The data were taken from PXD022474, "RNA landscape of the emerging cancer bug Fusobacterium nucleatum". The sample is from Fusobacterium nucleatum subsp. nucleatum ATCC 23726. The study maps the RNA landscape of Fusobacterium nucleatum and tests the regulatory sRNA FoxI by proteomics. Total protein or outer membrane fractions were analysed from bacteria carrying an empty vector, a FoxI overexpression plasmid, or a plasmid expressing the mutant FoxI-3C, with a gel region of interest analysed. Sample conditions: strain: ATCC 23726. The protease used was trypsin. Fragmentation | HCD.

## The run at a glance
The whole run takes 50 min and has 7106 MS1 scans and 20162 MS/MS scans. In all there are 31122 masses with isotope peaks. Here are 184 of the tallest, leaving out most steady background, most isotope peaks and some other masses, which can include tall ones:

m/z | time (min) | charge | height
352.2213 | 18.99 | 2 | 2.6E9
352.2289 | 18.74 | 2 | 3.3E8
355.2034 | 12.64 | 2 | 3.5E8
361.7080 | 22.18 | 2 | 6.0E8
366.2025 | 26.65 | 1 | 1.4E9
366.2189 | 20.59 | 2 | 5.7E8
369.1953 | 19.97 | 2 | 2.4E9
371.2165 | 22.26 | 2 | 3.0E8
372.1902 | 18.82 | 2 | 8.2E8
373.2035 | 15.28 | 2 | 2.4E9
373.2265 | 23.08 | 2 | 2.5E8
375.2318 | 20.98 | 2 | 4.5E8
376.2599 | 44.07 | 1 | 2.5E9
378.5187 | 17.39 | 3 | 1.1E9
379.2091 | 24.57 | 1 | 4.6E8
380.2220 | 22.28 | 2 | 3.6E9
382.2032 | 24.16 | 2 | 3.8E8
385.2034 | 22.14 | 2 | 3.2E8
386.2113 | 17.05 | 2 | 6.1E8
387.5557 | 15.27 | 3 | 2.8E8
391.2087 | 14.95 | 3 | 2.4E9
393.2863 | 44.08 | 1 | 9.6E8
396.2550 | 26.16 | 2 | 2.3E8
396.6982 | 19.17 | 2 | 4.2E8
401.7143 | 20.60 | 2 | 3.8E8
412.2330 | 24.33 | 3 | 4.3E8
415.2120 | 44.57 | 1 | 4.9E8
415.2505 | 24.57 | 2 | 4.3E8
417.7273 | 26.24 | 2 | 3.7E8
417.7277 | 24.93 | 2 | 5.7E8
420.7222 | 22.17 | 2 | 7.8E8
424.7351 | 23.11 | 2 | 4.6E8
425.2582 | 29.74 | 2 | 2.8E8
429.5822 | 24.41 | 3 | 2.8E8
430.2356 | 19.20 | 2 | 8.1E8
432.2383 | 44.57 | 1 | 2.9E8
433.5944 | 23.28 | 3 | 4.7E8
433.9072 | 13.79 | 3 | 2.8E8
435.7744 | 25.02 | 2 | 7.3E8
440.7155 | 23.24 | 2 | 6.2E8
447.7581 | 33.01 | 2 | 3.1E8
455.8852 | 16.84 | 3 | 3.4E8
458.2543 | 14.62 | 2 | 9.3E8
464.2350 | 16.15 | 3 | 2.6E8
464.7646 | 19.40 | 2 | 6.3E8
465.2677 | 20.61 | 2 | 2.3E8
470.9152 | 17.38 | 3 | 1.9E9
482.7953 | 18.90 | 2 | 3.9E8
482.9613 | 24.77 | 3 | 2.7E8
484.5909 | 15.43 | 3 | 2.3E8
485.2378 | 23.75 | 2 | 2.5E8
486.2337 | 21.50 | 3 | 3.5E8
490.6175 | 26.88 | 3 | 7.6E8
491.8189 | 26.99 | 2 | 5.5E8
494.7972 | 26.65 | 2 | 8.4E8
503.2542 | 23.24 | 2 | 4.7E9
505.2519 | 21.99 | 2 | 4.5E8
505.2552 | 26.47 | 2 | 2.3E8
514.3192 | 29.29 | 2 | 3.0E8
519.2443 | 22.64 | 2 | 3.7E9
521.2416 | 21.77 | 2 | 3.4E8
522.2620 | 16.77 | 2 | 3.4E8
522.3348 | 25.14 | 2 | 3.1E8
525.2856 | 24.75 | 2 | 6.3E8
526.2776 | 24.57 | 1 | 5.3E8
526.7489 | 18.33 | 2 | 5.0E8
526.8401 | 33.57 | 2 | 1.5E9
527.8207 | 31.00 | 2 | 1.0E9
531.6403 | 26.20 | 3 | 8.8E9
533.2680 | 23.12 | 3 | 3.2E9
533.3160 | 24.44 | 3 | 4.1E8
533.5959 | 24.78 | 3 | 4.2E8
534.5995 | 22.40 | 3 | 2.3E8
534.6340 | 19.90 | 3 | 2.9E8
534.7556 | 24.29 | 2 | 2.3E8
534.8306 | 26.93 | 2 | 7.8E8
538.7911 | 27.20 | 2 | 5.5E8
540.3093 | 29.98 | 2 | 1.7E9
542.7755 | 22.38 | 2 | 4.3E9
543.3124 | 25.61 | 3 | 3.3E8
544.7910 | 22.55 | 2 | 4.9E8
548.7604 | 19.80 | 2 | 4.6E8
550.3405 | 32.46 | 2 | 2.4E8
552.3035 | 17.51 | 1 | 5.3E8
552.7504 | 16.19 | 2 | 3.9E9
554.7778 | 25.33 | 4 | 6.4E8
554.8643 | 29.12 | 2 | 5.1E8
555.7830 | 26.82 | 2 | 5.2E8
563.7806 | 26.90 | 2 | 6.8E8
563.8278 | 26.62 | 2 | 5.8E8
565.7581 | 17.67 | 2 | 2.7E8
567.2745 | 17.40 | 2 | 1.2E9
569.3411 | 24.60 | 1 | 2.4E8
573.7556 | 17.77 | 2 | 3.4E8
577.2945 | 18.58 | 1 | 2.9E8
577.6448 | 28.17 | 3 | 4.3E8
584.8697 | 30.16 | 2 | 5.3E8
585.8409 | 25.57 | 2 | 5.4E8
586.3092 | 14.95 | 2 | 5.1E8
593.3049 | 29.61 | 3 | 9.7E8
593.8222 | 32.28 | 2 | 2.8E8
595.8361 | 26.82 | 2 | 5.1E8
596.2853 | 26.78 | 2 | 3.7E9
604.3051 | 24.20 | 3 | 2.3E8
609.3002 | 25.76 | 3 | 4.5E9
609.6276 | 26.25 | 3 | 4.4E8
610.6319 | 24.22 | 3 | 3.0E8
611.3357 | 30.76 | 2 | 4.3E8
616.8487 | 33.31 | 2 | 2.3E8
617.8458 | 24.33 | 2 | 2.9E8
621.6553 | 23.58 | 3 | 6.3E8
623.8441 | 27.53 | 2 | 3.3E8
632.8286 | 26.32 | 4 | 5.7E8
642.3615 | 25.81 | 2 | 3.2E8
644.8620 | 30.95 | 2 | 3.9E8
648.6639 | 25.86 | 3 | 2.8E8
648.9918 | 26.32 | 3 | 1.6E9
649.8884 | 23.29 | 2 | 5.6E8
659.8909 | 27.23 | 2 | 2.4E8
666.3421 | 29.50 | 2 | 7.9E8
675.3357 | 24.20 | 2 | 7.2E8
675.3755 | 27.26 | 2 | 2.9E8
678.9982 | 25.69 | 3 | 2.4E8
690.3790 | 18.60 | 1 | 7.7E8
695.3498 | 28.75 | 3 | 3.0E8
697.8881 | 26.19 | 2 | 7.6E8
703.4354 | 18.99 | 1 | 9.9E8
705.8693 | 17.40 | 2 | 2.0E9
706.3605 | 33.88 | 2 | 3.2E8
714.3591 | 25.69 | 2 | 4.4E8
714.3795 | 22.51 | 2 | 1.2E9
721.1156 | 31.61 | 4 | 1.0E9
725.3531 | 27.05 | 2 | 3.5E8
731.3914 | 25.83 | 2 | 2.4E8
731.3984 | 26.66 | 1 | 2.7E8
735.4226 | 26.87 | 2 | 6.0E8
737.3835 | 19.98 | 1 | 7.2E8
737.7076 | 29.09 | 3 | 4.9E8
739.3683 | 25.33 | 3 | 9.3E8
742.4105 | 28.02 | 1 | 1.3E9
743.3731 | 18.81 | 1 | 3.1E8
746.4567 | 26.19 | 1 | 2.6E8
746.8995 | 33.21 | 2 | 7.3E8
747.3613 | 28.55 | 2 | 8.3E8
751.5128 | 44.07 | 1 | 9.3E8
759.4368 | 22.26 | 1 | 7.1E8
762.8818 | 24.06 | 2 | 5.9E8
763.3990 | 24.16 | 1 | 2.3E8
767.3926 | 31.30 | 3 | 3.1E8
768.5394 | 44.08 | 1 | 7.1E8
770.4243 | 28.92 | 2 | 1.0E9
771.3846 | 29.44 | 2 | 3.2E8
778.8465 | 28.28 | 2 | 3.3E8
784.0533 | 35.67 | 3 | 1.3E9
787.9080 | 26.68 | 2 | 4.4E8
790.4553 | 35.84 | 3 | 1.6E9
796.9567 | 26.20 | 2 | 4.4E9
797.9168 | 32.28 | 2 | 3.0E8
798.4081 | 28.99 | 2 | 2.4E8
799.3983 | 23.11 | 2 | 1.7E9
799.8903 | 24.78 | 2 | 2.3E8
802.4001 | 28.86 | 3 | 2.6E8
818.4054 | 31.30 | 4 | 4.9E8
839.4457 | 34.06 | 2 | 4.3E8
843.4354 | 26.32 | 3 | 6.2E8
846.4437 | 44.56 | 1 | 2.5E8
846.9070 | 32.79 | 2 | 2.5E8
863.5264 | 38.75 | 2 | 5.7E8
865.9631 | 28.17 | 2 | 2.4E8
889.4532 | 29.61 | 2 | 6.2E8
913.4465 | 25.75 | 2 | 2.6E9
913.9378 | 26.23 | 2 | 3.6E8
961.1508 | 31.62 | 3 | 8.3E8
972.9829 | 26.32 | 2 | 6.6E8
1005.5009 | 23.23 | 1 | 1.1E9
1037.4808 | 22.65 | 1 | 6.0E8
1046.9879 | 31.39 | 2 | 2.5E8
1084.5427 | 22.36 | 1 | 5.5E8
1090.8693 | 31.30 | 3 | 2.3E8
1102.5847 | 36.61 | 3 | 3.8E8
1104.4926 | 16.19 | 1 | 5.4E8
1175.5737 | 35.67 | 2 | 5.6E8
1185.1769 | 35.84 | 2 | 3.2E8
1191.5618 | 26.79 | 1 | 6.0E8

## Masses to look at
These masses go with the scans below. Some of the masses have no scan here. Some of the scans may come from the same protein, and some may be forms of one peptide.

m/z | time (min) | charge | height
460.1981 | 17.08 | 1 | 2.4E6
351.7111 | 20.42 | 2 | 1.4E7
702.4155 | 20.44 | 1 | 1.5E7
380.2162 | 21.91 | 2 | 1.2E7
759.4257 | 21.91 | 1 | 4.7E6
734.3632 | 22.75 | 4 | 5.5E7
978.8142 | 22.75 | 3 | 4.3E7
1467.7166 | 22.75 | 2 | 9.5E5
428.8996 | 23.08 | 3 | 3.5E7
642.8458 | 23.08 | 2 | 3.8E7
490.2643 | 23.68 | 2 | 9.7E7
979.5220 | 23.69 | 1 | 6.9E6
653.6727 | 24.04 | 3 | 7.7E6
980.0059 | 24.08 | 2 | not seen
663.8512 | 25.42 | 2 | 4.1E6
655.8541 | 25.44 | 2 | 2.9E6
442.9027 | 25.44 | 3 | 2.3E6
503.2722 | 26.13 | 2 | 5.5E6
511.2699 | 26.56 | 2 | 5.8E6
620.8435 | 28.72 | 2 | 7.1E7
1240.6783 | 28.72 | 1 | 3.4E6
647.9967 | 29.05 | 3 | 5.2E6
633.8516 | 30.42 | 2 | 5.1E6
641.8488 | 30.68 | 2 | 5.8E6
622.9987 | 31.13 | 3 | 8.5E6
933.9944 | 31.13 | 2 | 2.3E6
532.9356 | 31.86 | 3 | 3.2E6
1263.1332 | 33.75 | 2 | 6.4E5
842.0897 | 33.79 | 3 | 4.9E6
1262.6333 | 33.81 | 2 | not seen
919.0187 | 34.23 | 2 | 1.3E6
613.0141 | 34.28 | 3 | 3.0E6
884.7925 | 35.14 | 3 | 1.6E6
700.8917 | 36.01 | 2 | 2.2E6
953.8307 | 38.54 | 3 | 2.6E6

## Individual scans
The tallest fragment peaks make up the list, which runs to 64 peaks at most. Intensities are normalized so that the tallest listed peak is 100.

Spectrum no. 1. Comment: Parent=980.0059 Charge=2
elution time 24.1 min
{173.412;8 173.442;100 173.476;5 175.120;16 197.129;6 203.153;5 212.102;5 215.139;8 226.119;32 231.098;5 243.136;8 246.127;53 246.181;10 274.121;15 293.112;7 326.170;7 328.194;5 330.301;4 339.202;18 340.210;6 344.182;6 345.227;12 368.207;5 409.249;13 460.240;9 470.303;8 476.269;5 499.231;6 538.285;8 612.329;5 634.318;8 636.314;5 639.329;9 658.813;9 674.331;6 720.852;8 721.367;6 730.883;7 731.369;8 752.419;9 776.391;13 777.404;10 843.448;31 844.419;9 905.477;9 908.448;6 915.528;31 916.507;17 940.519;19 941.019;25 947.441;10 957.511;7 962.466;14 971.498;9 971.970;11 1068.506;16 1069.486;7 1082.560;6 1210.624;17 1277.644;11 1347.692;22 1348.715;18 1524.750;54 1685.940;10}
Assigned peaks:
246.127  a2
843.448  y15^2
1347.692  y12
339.202  int. IPQ
1210.624  y11
274.121  b2
409.249  y3
246.181  y2
947.441  b9-17
971.498  precursor-17^2
752.419  y6
731.369  b6-18
538.285  y4
730.883  y13^2
326.170  int. TLE-18
1082.560  y9
499.231  b4
344.182  int. TLE
612.329  b5
Peptide: C(+57.02)IPQIHGASKDTLEYVK 0.99
Source protein: Histidine ammonia-lyase 1 (hutH1, Q8RFC2)

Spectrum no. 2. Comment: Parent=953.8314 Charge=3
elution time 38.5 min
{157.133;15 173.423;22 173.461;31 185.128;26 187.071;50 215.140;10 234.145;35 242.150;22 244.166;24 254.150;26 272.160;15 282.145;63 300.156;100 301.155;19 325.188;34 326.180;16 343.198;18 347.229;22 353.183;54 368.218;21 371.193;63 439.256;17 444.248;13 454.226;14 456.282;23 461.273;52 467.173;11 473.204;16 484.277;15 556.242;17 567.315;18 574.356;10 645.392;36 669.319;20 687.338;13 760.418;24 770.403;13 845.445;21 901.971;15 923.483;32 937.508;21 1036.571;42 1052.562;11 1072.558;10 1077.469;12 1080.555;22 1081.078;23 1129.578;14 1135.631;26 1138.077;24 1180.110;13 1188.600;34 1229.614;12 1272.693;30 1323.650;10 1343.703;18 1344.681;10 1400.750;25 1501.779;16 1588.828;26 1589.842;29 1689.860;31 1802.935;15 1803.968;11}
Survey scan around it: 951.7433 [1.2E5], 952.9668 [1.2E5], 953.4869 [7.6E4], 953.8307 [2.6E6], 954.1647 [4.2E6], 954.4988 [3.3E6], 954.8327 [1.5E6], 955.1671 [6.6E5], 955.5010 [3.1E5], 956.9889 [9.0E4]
Assigned peaks:
300.156  b3
371.193  b4
282.145  b3-18
353.183  b4-18
461.273  y4
187.071  b2
1036.571  y9
645.392  y6
234.145  y2
1188.600  y23^2
923.483  y8
1689.860  y16
1272.693  y11
1589.842  y15 isotope
1588.828  y15
1135.631  y10
185.128  int. LA
1400.750  y13
760.418  y7
1138.077  y22^2
456.282  a5
347.229  y3
242.150  int. GLA
1080.555  y21^2
937.508  y18^2
845.445  y16^2
343.198  a4
567.315  b6-18
1501.779  y14
272.160  a3
1802.935  y17
484.277  b5
901.971  y17^2
157.133  int. LA-28
1129.578  y22-17^2
1180.110  y23-17^2
444.248  y4-17
215.140  int. LT
574.356  y5
Peptide: EGLALTN(+0.98)GTQALTSTGAHVLYDAINLSK 0.90 / EGLALTNGTQ(+0.98)ALTSTGAHVLYDAINLSK 0.10
These differ only in where the modification sits.
Source protein: Histidine ammonia-lyase 1 (hutH1, Q8RFC2)

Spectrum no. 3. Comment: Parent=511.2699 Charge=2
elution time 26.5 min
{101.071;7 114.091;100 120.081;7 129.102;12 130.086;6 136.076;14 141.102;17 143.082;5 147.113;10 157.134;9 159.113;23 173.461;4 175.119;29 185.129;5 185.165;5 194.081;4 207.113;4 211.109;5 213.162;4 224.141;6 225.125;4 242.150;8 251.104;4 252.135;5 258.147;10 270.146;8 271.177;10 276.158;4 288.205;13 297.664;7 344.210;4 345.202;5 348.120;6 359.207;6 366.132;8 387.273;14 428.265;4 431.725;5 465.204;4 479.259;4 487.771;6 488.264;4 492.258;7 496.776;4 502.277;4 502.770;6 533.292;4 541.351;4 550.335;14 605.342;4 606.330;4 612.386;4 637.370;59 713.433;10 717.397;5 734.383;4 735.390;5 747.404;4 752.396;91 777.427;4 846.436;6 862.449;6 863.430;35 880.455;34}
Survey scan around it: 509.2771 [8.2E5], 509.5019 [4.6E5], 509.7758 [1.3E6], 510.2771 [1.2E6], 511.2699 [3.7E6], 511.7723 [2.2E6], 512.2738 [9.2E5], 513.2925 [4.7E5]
Assigned peaks:
114.091  a1
752.396  y6
637.370  y5
863.430  y7-17
880.455  y7
175.119  y1
387.273  y3
136.076  Y immonium
550.335  y4
288.205  y2
271.177  y2-17
270.146  b2
242.150  a2
366.132  int. DSY
101.071  Q immonium
862.449  y7-18
348.120  int. DSY-18
431.725  y7-18^2
185.165  int. VL-28
252.135  b2-18
213.162  int. VL
251.104  int. SY
734.383  y6-18
Peptide: (+42.01)-VQDSYVLR 0.90
Source protein: Histidine ammonia-lyase 1 (hutH1, Q8RFC2)

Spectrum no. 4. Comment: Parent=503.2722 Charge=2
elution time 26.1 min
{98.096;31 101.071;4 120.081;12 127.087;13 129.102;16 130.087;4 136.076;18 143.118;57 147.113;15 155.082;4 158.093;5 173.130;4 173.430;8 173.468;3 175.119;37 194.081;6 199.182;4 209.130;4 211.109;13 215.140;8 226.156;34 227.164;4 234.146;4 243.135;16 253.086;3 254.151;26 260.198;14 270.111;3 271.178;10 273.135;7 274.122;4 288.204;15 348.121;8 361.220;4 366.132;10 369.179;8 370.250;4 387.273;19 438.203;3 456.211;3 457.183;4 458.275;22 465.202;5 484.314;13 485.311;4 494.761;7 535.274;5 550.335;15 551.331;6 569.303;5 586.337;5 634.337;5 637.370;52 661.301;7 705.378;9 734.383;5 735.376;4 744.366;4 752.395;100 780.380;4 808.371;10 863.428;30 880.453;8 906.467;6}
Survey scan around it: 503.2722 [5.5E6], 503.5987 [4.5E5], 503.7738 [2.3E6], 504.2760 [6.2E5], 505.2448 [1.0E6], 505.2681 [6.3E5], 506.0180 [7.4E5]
Against scan 3, this peptide measures about 16.00 Da lighter. Recurring here: that scan's y1, y2, y3, y4, y5, y6 and y7. Moved by the same mass: scan 3's b2 to 254.151.
Assigned peaks:
752.395  y6
637.370  y5
175.119  y1
226.156  a2
98.096  a1
863.428  y7-17
254.151  b2
387.273  y3
136.076  Y immonium
550.335  y4
288.204  y2
271.178  y2-17
366.132  int. DSY
880.453  y7
369.179  b3
348.121  int. DSY-18
494.761  precursor-17^2
158.093  y1-17
465.202  int. DSYV
734.383  y6-18
735.376  y6-17
101.071  Q immonium
370.250  y3-17
456.211  b4
438.203  b4-18
Peptide: (+26.02)-VQDSYVLR 0.90
Source protein: Histidine ammonia-lyase 1 (hutH1, Q8RFC2)

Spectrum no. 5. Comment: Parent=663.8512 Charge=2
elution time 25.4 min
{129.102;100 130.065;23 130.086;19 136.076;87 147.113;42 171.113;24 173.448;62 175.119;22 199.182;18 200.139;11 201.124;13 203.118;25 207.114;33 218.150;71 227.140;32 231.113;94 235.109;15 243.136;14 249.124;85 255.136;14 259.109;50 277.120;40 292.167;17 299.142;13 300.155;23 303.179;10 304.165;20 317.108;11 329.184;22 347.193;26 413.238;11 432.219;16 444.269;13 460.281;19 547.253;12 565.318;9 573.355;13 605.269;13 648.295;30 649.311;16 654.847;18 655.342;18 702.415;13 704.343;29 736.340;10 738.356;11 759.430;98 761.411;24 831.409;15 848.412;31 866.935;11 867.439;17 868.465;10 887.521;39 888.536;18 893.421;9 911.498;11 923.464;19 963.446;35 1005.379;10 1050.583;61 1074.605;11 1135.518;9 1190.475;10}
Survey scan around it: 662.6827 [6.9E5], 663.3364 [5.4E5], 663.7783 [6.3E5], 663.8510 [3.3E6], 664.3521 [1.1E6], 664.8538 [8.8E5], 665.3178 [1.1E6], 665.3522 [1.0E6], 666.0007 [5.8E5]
Assigned peaks:
129.102  y1-18
759.430  y7
136.076  Y immonium
249.124  a2
218.150  y2
1050.583  y9
259.109  b2-18
147.113  y1
277.120  b2
887.521  y8
347.193  y3
300.155  int. GEL
329.184  y3-18
460.281  y4
130.086  y1-17
655.342  precursor-17^2
654.847  precursor-18^2
292.167  int. YK
867.439  b7
243.136  int. EL
201.124  y2-17
573.355  y5
702.415  y6
444.269  y8^2
200.139  y2-18
736.340  b6-18
Peptide: (+42.01)-AYYKGELLEAK 0.90
Source protein: Histidine ammonia-lyase 1 (hutH1, Q8RFC2)

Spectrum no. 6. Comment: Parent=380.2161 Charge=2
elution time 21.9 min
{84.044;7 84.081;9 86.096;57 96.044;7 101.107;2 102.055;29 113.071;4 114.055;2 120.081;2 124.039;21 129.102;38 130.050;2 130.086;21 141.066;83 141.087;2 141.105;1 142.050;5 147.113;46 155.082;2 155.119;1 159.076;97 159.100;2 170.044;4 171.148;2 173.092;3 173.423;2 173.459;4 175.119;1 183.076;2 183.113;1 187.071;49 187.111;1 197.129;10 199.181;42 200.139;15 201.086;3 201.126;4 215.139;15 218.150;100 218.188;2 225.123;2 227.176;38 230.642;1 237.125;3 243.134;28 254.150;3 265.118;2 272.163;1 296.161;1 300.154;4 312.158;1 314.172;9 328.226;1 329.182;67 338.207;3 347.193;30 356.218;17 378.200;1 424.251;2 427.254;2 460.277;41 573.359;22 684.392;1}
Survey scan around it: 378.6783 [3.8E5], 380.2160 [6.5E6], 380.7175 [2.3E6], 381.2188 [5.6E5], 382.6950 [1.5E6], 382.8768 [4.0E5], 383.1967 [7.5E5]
Against scan 5, this peptide measures about 567.27 Da lighter. Shared peaks include scan 5's y1, y2, y3, y4 and y5.
Assigned peaks:
218.150  y2
159.076  a2
329.182  y3-18
86.096  L/I immonium
187.071  b2
147.113  y1
199.181  int. LL-28
460.277  y4
129.102  y1-18
227.176  int. LL
347.193  y3
102.055  E immonium
243.134  int. EL
573.359  y5
130.086  y1-17
356.218  int. ELL
215.139  int. EL-28
200.139  y2-18
84.081  K-17 immonium
314.172  int. LEA
84.044  E-18 immonium
201.126  y2-17
300.154  b3
338.207  int. ELL-18
173.092  int. EA-28
201.086  int. EA
427.254  int. LLEA
183.076  int. EA-18
101.107  K immonium
225.123  int. EL-18
230.642  y4^2
684.392  y6-18
272.163  a3
296.161  int. LEA-18
Peptide: GELLEAK 0.95
Source protein: Histidine ammonia-lyase 1 (hutH1, Q8RFC2)

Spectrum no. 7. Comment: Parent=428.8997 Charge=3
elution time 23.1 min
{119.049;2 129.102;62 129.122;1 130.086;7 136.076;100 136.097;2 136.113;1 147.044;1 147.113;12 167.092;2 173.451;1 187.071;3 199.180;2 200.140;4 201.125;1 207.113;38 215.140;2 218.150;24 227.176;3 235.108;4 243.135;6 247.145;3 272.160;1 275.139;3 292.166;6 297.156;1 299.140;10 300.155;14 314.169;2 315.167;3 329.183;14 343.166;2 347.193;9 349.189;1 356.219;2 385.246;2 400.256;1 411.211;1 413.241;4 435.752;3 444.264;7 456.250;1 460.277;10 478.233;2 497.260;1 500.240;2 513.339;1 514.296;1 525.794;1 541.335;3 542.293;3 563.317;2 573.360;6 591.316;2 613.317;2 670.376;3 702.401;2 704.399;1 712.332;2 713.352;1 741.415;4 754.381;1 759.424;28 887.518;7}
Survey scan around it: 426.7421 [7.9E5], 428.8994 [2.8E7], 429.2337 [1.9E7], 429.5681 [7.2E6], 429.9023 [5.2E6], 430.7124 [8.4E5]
Compared with scan 5, the neutral mass is about 42.01 Da lighter. Shared peaks include scan 5's y2, y3, y4, y5, y6, y7, y8 and y8^2. Shifted by that mass: scan 5's b2 to 235.108.
Assigned peaks:
136.076  Y immonium
129.102  y1-18
207.113  a2
759.424  y7
218.150  y2
300.155  int. GEL
329.183  y3-18
147.113  y1
460.277  y4
347.193  y3
887.518  y8
130.086  y1-17
444.264  y8^2
292.166  int. YK
573.360  y5
243.135  int. EL
235.108  b2
413.241  int. GELL
200.140  y2-18
741.415  y7-18
435.752  y8-17^2
187.071  int. GE
315.167  int. KGE
227.176  int. LL
356.219  int. ELL
712.332  b6
314.169  int. LEA
702.401  y6
478.233  int. YKGE
199.180  int. LL-28
215.140  int. EL-28
525.794  y9^2
201.125  y2-17
297.156  int. KGE-18
349.189  int. YKG
Peptide: AYYKGELLEAK 0.99
Source protein: Histidine ammonia-lyase 1 (hutH1, Q8RFC2)

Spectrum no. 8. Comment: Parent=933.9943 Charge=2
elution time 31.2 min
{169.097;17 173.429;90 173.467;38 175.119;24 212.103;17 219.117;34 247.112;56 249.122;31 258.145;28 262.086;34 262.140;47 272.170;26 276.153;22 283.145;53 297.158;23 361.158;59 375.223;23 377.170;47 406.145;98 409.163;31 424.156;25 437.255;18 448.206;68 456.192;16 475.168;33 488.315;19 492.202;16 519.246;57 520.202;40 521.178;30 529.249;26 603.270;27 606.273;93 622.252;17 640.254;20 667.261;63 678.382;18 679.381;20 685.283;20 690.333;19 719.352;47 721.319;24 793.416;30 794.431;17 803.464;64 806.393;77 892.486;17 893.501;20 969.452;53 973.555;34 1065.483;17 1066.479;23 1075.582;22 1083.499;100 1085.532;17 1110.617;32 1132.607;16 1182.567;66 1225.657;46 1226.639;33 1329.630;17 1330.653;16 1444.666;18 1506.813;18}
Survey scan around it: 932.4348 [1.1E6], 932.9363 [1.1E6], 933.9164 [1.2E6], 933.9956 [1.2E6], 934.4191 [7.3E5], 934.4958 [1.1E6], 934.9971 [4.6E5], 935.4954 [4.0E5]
Assigned peaks:
803.464  y7
361.158  b3
247.112  b2
1225.657  y11
219.117  a2
973.555  y9
1110.617  y10
258.145  y2-18
529.249  b5
375.223  y3
276.153  y2
488.315  y4
690.333  b13^2
1506.813  y14
Peptide: M(+15.99)VNPAIN(+0.98)HGLPAFLVEK 0.99
Source protein: a variant or close relative of Histidine ammonia-lyase 1 (hutH1, Q8RFC2)

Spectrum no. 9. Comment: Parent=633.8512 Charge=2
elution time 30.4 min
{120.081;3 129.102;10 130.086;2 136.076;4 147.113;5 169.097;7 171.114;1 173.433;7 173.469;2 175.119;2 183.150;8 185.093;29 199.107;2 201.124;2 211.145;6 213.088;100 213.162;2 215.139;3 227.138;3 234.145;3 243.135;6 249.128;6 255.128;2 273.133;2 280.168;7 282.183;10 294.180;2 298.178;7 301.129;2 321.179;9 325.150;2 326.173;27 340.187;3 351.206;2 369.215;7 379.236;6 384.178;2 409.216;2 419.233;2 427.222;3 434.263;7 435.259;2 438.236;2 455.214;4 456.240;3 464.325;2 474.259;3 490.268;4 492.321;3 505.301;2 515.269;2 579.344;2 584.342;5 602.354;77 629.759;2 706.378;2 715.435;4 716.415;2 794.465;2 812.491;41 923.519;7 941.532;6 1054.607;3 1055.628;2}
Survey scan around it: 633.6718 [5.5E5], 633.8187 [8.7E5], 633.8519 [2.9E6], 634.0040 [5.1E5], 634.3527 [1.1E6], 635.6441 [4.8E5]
Assigned peaks:
213.088  b2
602.354  y6
812.491  y8
185.093  a2
326.173  b3
282.183  int. IPA
129.102  y1-18
321.179  y3
183.150  int. PI-28
923.519  y9-18
434.263  y4
298.178  a3
169.097  int. PA
369.215  int. PALS
941.532  y9
243.135  int. IE
211.145  int. PI
379.236  int. PIPA
584.342  y6-18
147.113  y1
455.214  b4
715.435  y7
427.222  a4
215.139  int. IE-28
492.321  int. PIPAL
1054.607  y10
340.187  int. IEP
234.145  y2
505.301  y5
130.086  y1-17
201.124  int. LS
Peptide: (+26.02)-ADIEPIPALSSK 0.85
Source protein: Histidine ammonia-lyase 1 (hutH1, Q8RFC2)

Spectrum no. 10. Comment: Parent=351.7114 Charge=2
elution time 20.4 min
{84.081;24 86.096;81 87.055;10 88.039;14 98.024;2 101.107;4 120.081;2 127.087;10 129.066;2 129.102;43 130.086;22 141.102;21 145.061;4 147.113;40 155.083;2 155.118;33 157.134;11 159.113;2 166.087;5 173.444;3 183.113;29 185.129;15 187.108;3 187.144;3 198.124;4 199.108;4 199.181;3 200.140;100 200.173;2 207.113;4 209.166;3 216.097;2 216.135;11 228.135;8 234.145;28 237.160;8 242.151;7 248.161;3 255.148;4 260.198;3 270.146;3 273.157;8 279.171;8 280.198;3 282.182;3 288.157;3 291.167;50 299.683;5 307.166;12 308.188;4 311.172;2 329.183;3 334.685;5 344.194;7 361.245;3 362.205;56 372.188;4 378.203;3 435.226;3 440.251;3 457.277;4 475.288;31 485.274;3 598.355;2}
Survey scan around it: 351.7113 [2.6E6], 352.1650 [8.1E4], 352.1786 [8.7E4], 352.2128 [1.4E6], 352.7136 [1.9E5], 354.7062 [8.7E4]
Assigned peaks:
200.140  a2
86.096  L/I immonium
362.205  y4
291.167  y3
129.102  y1-18
147.113  y1
475.288  y5
234.145  y2
84.081  K-17 immonium
130.086  y1-17
185.129  int. LA
216.135  y2-18
157.134  int. LA-28
87.055  a1
273.157  y3-18
228.135  b2
344.194  y4-18
242.151  int. LAG
457.277  y5-18
145.061  int. GS
101.107  K immonium
329.183  int. LAGS
129.066  int. AG
216.097  int. AGS
Peptide: NILAGSK 0.99
Source protein: Histidine ammonia-lyase 1 (hutH1, Q8RFC2)

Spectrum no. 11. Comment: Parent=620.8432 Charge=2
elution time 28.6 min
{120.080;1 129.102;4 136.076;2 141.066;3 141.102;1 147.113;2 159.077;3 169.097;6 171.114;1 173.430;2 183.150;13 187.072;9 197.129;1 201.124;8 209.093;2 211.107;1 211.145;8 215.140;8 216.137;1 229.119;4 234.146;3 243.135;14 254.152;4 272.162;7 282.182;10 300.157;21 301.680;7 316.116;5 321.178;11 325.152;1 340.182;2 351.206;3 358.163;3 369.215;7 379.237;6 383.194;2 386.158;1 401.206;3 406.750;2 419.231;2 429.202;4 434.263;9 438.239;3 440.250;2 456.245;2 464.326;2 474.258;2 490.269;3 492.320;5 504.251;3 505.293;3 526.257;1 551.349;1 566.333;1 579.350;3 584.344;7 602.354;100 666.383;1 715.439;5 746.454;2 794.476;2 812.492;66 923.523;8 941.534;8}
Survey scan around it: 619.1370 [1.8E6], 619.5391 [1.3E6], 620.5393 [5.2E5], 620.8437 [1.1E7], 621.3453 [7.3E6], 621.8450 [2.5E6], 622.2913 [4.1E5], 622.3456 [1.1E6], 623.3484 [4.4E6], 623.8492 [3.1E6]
Against scan 9, this peptide measures about 26.02 Da lighter. Recurring here: that scan's y1, y2, y3, y4, y6, y7, y8 and y9. Moved by the same mass: scan 9's b2 to 187.072, b3 to 300.157, b4 to 429.202.
Assigned peaks:
602.354  y6
812.492  y8
300.157  b3
243.135  int. IE
183.150  int. PI-28
321.178  y3
282.182  int. IPA
187.072  b2
434.263  y4
923.523  y9-18
211.145  int. PI
201.124  int. LS
215.140  int. IE-28
941.534  y9
369.215  int. PALS
584.344  y6-18
272.162  a3
301.680  y6^2
169.097  int. PA
379.237  int. PIPA
715.439  y7
492.320  int. PIPAL
429.202  b4
229.119  int. DI
129.102  y1-18
358.163  int. DIE
401.206  a4
579.350  int. PIPALS
159.077  a2
234.146  y2
456.245  int. PALSS
794.476  y8-18
406.750  y8^2
147.113  y1
141.102  int. PA-28
216.137  y2-18
526.257  b5
Peptide: ADIEPIPALSSK 0.99
Source protein: Histidine ammonia-lyase 1 (hutH1, Q8RFC2)

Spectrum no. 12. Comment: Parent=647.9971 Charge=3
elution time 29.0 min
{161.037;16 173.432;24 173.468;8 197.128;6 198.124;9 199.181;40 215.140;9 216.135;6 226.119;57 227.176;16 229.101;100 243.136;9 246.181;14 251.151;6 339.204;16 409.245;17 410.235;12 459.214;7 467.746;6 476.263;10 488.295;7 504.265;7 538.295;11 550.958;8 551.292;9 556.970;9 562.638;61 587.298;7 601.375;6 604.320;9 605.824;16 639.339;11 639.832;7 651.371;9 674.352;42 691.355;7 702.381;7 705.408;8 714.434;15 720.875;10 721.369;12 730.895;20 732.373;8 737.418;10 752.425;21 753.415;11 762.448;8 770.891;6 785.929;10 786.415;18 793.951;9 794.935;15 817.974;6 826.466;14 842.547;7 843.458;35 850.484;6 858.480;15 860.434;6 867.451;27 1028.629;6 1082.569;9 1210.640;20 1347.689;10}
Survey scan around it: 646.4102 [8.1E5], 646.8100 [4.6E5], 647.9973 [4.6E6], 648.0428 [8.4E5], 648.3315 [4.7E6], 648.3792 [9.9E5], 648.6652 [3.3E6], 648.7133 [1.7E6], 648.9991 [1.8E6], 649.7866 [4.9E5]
Against scan 1, the neutral mass is about 17.03 Da lighter. Recurring here: that scan's y3, y4, y6, y9, y11, y12, y13^2 and y15^2.
Assigned peaks:
229.101  a2
562.638  y15^3
226.119  int. PQ
674.352  y12^2
843.458  y15^2
867.451  y7
752.425  y6
1210.640  y11
730.895  y13^2
786.415  y14-17^2
409.245  y3
339.204  int. IPQ
605.824  y11^2
794.935  y14^2
246.181  y2
538.295  y4
476.263  int. PQIH
1347.689  y12
785.929  y14-18^2
215.140  int. TL
604.320  int. PQIHGA
243.136  int. LE
651.371  y5
198.124  int. PQ-28
1082.569  y9
459.214  int. DTLE
216.135  int. SK
197.128  int. TL-18
251.151  int. IH
Peptide: C(+39.99)IPQIHGASKDTLEYVK 0.75
Source protein: Histidine ammonia-lyase 1 (hutH1, Q8RFC2), if the peptide is right

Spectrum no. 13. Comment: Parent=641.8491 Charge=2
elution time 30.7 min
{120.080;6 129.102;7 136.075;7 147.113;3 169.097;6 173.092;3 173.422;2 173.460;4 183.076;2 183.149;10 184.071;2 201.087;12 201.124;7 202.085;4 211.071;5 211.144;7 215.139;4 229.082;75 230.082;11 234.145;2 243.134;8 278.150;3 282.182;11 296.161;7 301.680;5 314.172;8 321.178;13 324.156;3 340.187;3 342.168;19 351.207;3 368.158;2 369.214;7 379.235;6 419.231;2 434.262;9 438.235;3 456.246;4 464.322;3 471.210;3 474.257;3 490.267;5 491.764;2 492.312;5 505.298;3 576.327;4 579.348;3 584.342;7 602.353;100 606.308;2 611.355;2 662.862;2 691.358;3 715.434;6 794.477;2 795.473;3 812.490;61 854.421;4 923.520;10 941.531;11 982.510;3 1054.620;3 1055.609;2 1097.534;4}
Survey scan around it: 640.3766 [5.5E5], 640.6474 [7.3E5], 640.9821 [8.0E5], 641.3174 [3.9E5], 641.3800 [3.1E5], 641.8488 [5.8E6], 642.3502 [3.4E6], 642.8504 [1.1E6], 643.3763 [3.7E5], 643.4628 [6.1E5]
Compared with scan 11, this peptide measures about 42.01 Da heavier. The peaks in common include that scan's y2, y3, y4, y6, y6^2, y7, y8 and y9. Moved by the same mass: scan 11's b2 to 229.082, b3 to 342.168, b4 to 471.210.
Assigned peaks:
602.353  y6
229.082  b2
812.490  y8
342.168  b3
321.178  y3
201.087  a2
282.182  int. IPA
941.531  y9
183.149  int. PI-28
923.520  y9-18
434.262  y4
243.134  int. IE
314.172  a3
369.214  int. PALS
211.144  int. PI
584.342  y6-18
129.102  y1-18
201.124  int. LS
169.097  int. PA
379.235  int. PIPA
715.434  y7
211.071  b2-18
301.680  y6^2
576.327  y11-18^2
456.246  int. PALSS
215.139  int. IE-28
579.348  int. PIPALS
1054.620  y10
471.210  b4
147.113  y1
324.156  b3-18
340.187  int. IEP
505.298  y5
234.145  y2
794.477  y8-18
Peptide: (+42.01)-ADIEPIPALSSK 0.85
Source protein: Histidine ammonia-lyase 1 (hutH1, Q8RFC2)

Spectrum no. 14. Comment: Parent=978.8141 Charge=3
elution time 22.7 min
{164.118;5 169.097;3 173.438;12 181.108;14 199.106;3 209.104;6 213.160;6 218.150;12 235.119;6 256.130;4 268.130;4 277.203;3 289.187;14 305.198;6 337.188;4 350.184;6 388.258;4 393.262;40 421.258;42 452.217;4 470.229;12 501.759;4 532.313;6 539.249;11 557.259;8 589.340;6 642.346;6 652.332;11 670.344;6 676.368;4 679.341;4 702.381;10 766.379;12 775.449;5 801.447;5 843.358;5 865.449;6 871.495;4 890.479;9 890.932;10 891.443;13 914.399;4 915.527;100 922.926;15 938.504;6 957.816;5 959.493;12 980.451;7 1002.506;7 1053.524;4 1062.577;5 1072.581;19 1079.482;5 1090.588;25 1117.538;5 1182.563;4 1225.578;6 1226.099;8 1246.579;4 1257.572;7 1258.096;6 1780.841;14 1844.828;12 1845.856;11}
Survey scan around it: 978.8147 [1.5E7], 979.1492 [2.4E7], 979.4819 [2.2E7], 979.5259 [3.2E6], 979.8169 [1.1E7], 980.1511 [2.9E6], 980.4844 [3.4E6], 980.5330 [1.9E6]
Assigned peaks:
421.258  b4
393.262  a4
1090.588  b11
1072.581  b11-18
922.926  y18^2
289.187  y3
1780.841  y18-64
218.150  y2
959.493  b10-18
470.229  int. PASVD
1844.828  y18
766.379  y8
890.932  y18-64^2
702.381  y8-64
890.479  b9
557.259  int. PASVDS
1002.506  y10
1257.572  y25^2
589.340  b6
865.449  y9
213.160  b2
532.313  y6
938.504  y10-64
1117.538  y11
801.447  y9-64
775.449  b8
676.368  b7
679.341  y7
256.130  int. PAS
1246.579  y12
501.759  y10^2
914.399  y18-17^2
388.258  y4
Peptide: VLAHPASVDSIPTSANQEDHVSM(+15.99)GSVAAK 0.99
Source protein: Histidine ammonia-lyase 1 (hutH1, Q8RFC2)

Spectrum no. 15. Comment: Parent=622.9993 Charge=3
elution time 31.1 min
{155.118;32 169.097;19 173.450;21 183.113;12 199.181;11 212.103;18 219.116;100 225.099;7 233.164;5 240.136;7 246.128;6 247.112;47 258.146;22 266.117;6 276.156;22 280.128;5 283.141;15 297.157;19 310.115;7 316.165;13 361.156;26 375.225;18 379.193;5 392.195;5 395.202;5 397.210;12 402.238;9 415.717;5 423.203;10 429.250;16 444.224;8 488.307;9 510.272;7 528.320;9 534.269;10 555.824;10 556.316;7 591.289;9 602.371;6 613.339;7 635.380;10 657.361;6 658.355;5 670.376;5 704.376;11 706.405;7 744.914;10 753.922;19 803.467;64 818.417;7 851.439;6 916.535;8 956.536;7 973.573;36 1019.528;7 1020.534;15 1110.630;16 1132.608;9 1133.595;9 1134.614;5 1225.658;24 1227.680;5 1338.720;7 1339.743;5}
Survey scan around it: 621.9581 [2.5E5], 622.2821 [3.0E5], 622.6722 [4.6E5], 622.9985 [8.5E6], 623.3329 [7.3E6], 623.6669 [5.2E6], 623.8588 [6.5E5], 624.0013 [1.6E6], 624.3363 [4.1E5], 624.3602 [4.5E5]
Same neutral mass as scan 8, in a different charge state and at about the same time. The peaks in common include scan 8's b3, y2, y3, y4, y7, y9, y10 and y11.
Assigned peaks:
219.116  a2
803.467  y7
247.112  b2
973.573  y9
361.156  b3
1225.658  y11
276.156  y2
258.146  y2-18
753.922  y14^2
169.097  int. PA
297.157  b3-64
375.225  y3
212.103  int. NP
429.250  int. LPAF
1110.630  y10
283.141  int. NPA
316.165  int. PAF
183.113  b2-64
397.210  int. PAIN(+0.98)
744.914  y14-18^2
423.203  int. IN(+0.98)HG
534.269  int. PAIN(+0.98)H
635.380  y5
555.824  y10^2
488.307  y4
591.289  int. PAIN(+0.98)HG
402.238  y7^2
528.320  int. PAFLV
916.535  y8
310.115  int. N(+0.98)HG
1338.720  y12
706.405  y6
956.536  y9-17
613.339  y11^2
657.361  int. PAFLVE
Peptide: M(+15.99)VNPAIN(+0.98)HGLPAFLVEK 0.99
Source protein: a variant or close relative of Histidine ammonia-lyase 1 (hutH1, Q8RFC2)

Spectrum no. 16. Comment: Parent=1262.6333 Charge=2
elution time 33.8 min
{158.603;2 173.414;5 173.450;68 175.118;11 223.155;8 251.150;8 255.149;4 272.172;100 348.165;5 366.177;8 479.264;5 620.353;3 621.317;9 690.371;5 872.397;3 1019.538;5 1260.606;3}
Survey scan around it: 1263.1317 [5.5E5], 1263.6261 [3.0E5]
Assigned peaks:
272.172  y2
175.118  y1
366.177  b3
251.150  b2
223.155  a2
479.264  b4
348.165  b3-18
255.149  y2-17
Peptide: HLDIAASLTM(+15.99)EGLHGIIDAYDPR 0.60
Source protein: Histidine ammonia-lyase 1 (hutH1, Q8RFC2), if the peptide is right

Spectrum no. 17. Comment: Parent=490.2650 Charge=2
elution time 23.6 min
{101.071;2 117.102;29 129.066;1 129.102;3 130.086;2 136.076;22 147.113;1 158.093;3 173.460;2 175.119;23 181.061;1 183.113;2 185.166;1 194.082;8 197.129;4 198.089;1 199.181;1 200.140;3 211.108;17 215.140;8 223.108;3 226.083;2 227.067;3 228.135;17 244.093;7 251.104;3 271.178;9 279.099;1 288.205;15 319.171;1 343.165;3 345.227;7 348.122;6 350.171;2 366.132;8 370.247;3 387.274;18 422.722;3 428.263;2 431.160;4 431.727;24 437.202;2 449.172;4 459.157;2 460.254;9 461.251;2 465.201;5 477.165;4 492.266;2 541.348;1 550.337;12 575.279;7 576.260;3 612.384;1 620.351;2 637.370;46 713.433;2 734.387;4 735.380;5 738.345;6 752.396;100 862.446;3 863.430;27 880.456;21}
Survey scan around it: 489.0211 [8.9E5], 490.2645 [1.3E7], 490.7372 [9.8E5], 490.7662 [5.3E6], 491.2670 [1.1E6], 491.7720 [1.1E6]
Relative to scan 4, the neutral mass is about 26.01 Da lighter. Recurring here: that scan's y1, y2, y3, y4, y5, y6 and y7. Moved by the same mass: that scan's b2 to 228.135, b3 to 343.165.
Assigned peaks:
752.396  y6
637.370  y5
863.430  y7-17
431.727  y7-18^2
175.119  y1
136.076  Y immonium
880.456  y7
387.274  y3
211.108  b2-17
228.135  b2
288.205  y2
550.337  y4
271.178  y2-17
366.132  int. DSY
244.093  int. QD
348.122  int. DSY-18
465.201  int. DSYV
734.387  y6-18
370.247  y3-17
200.140  a2
343.165  b3
251.104  int. SY
158.093  y1-17
223.108  int. SY-28
862.446  y7-18
350.171  int. SYV
101.071  Q immonium
Peptide: VQDSYVLR 0.99
Source protein: Histidine ammonia-lyase 1 (hutH1, Q8RFC2)

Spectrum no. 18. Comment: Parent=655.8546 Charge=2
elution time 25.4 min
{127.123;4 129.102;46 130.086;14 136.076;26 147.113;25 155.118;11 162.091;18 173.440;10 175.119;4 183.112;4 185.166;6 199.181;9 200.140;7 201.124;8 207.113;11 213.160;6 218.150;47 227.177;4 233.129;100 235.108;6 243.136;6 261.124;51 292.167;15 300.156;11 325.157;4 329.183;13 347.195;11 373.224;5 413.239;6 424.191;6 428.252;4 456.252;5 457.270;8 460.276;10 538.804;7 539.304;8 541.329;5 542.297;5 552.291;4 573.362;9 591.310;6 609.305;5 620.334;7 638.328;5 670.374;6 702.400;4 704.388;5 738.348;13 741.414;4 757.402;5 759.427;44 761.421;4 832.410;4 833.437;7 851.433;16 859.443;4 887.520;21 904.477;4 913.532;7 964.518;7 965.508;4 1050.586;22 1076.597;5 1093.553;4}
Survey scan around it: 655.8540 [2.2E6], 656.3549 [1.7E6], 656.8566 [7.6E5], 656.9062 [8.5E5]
Assigned peaks: none
Peptide: not identified

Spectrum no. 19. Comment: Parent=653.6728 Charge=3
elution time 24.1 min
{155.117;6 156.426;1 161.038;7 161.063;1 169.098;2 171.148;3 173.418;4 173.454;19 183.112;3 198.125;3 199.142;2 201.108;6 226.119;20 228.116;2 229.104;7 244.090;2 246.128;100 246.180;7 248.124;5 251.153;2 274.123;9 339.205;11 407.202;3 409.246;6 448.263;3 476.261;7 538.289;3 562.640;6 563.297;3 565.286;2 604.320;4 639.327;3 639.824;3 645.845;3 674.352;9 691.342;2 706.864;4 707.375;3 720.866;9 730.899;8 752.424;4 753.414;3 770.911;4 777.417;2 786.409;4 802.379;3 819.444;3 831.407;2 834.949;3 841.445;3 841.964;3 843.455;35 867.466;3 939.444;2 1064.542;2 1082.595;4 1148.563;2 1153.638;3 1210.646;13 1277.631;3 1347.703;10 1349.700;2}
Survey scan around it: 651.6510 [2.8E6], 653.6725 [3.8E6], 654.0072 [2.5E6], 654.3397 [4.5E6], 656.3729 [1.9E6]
The same neutral mass as scan 1, at another charge and at about the same time. Shared peaks include scan 1's y2, y3, y4, y6, y11, y12, y13^2 and y15^2.
Assigned peaks:
246.128  a2
843.455  y15^2
226.119  int. PQ
1210.646  y11
339.205  int. IPQ
1347.703  y12
674.352  y12^2
274.123  b2
730.899  y13^2
246.180  y2
476.261  int. PQIH
562.640  y15^3
409.246  y3
752.424  y6
604.320  int. PQIHGA
1082.595  y9
786.409  y14-17^2
867.466  y7
538.289  y4
834.949  y15-17^2
1153.638  y10
198.125  int. PQ-28
251.153  int. IH
Peptide: C(+57.02)IPQIHGASKDTLEYVK 0.99
Source protein: Histidine ammonia-lyase 1 (hutH1, Q8RFC2)

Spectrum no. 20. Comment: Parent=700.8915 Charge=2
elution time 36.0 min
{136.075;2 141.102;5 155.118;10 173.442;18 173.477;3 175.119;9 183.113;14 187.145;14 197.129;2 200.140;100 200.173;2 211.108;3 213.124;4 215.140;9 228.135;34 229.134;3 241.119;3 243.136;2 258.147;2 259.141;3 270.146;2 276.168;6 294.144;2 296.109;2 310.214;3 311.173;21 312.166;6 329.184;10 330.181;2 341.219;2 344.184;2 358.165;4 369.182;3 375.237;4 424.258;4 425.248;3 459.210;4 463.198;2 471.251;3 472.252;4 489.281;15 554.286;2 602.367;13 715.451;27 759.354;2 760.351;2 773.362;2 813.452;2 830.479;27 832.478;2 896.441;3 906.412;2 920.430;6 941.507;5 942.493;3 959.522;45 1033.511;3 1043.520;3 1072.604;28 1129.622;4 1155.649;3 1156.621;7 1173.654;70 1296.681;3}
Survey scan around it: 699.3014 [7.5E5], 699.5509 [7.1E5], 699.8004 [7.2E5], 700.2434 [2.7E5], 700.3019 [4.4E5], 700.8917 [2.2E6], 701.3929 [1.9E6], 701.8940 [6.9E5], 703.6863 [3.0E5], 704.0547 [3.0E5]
Assigned peaks:
200.140  a2
1173.654  y10
959.522  y8
228.135  b2
1072.604  y9
715.451  y6
830.479  y7
311.173  b3-18
489.281  y4
187.145  int. IT-28
602.367  y5
329.184  b3
215.140  int. IT
175.119  y1
1156.621  y10-17
276.168  y2
941.507  y8-18
472.252  y4-17
375.237  y3
459.210  int. TLED
358.165  int. LED
424.258  b4-18
942.493  y8-17
211.108  b2-17
1155.649  y10-18
259.141  y2-17
471.251  int. LEDL
341.219  int. LIN
554.286  b5-17
344.184  int. TLE
197.129  int. IT-18
813.452  y7-17
243.136  int. LE
Peptide: NITLEDLINVTR 0.99
Source protein: Histidine ammonia-lyase 1 (hutH1, Q8RFC2)

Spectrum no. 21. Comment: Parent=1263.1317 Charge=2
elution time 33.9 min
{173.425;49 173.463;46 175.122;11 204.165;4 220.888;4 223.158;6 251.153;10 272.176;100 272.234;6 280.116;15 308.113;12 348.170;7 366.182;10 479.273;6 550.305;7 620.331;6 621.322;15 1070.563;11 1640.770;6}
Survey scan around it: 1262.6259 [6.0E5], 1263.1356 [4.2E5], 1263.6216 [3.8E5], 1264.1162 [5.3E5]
Assigned peaks:
272.176  y2
175.122  y1
251.153  b2
366.182  b3
348.170  b3-18
550.305  b5
223.158  a2
Peptide: HLDIAASLTM(+15.99)EGLHGIIDAYDPR selected as M+1 0.60
Source protein: Histidine ammonia-lyase 1 (hutH1, Q8RFC2), if the peptide is right

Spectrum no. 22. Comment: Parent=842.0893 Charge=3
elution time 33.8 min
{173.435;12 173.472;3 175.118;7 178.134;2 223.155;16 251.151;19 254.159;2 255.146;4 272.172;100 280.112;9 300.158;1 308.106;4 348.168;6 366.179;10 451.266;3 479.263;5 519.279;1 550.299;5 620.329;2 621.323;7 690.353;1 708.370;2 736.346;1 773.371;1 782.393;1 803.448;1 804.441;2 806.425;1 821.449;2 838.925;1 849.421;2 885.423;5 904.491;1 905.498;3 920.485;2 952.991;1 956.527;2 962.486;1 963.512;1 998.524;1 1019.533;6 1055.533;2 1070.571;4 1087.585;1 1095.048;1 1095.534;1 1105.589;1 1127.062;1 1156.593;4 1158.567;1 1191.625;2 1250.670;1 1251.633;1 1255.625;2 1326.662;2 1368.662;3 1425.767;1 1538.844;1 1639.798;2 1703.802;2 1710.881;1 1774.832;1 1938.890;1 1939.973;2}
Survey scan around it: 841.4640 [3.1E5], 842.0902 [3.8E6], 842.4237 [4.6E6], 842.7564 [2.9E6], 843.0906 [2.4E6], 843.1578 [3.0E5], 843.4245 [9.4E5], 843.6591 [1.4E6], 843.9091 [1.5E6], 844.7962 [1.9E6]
Assigned peaks:
272.172  y2
251.151  b2
223.155  a2
366.179  b3
175.118  y1
348.168  b3-18
1019.533  y9
550.299  b5
479.263  b4
255.146  y2-17
1156.593  y10
451.266  a4
1368.662  b13
821.449  b8
849.421  y7
708.370  b7
1326.662  y12
1703.802  y15
300.158  int. DIA
1251.633  y11-18
690.353  b7-18
904.491  b9-18
962.486  y8
803.448  b8-18
1127.062  b21^2
Peptide: HLDIAASLTM(+15.99)EGLHGIIDAYDPR 0.99
Source protein: Histidine ammonia-lyase 1 (hutH1, Q8RFC2)

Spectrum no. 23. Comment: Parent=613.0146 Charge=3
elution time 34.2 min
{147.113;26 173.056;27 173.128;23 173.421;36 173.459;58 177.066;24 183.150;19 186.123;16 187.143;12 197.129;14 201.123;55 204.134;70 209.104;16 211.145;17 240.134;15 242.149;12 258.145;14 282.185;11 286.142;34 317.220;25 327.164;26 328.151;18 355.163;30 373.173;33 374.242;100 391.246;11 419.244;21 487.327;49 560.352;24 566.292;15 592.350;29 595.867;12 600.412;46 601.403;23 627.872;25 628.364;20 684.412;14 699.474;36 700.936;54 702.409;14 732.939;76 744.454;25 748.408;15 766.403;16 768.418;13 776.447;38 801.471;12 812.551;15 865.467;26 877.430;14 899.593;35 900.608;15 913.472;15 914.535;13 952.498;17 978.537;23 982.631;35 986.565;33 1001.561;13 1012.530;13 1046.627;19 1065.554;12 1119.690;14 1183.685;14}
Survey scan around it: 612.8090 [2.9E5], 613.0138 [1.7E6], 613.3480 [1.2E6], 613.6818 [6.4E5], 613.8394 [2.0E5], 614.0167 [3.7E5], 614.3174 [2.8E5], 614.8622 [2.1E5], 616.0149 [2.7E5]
Assigned peaks:
374.242  y4
732.939  y14^2
204.134  y2
201.123  int. LS
700.936  y14-64^2
487.327  y5
600.412  y6
776.447  y15^2
699.474  y7
899.593  y9
982.631  y10-64
286.142  b3
373.173  b4
355.163  b4-18
592.350  y11^2
173.056  b2
147.113  y1
627.872  y12^2
744.454  y15-64^2
317.220  y3
560.352  y11-64^2
173.128  int. LS-28
419.244  int. PLAH
1046.627  y10
183.150  int. PL-28
211.145  int. PL
209.104  int. AH
186.123  y2-18
812.551  y8
684.412  y13^2
1119.690  y11-64
258.145  a3
1183.685  y11
595.867  y12-64^2
282.185  int. PLA
Peptide: GDLSPLAHM(+15.99)SLVLIGLGK 0.99
Source protein: Histidine ammonia-lyase 1 (hutH1, Q8RFC2)

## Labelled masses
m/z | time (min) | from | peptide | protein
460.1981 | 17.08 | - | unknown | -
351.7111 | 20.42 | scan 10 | NILAGSK | hutH1
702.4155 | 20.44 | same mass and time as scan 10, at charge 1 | NILAGSK | hutH1
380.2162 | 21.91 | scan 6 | GELLEAK | hutH1
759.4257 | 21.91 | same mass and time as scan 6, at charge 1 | GELLEAK | hutH1
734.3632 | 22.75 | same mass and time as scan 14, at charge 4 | VLAHPASVDSIPTSANQEDHVSM(+15.99)GSVAAK | hutH1
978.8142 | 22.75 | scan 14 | VLAHPASVDSIPTSANQEDHVSM(+15.99)GSVAAK | hutH1
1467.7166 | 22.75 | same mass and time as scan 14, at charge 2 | VLAHPASVDSIPTSANQEDHVSM(+15.99)GSVAAK | hutH1
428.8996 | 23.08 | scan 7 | AYYKGELLEAK | hutH1
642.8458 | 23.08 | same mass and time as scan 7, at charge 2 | AYYKGELLEAK | hutH1
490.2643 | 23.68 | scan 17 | VQDSYVLR | hutH1
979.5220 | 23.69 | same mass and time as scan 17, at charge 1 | VQDSYVLR | hutH1
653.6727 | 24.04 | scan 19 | C(+57.02)IPQIHGASKDTLEYVK | hutH1
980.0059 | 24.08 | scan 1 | C(+57.02)IPQIHGASKDTLEYVK | hutH1
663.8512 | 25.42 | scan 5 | (+42.01)-AYYKGELLEAK | hutH1
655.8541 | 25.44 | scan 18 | unknown | -
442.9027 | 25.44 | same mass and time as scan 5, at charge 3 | (+42.01)-AYYKGELLEAK | hutH1
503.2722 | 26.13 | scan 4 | (+26.02)-VQDSYVLR | hutH1
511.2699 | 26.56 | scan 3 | (+42.01)-VQDSYVLR | hutH1
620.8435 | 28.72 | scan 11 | ADIEPIPALSSK | hutH1
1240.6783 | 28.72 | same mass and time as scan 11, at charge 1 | ADIEPIPALSSK | hutH1
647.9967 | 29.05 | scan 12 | C(+39.99)IPQIHGASKDTLEYVK (uncertain) | hutH1, if the peptide is right
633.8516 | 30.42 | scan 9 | (+26.02)-ADIEPIPALSSK | hutH1
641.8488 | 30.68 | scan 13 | (+42.01)-ADIEPIPALSSK | hutH1
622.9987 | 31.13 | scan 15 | M(+15.99)VNPAIN(+0.98)HGLPAFLVEK | a variant or close relative of hutH1
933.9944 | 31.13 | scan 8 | M(+15.99)VNPAIN(+0.98)HGLPAFLVEK | a variant or close relative of hutH1
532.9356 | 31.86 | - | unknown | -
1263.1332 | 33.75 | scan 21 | HLDIAASLTM(+15.99)EGLHGIIDAYDPR selected as M+1 (uncertain) | hutH1, if the peptide is right
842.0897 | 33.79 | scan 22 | HLDIAASLTM(+15.99)EGLHGIIDAYDPR | hutH1
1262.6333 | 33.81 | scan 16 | HLDIAASLTM(+15.99)EGLHGIIDAYDPR (uncertain) | hutH1, if the peptide is right
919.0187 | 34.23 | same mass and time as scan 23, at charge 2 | GDLSPLAHM(+15.99)SLVLIGLGK | hutH1
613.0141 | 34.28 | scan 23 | GDLSPLAHM(+15.99)SLVLIGLGK | hutH1
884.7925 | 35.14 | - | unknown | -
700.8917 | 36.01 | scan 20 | NITLEDLINVTR | hutH1
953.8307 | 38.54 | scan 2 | EGLALTN(+0.98)GTQALTSTGAHVLYDAINLSK (site uncertain) | hutH1

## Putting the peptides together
- Scans 1, 2, 3, 4, 5, 6, 7, 8, 9, 10, 11, 13, 14, 15, 17, 19, 20, 22 and 23: 12 peptides of Histidine ammonia-lyase 1 (hutH1, Q8RFC2) or of its close relatives. Scans 12, 16 and 21 may belong here too.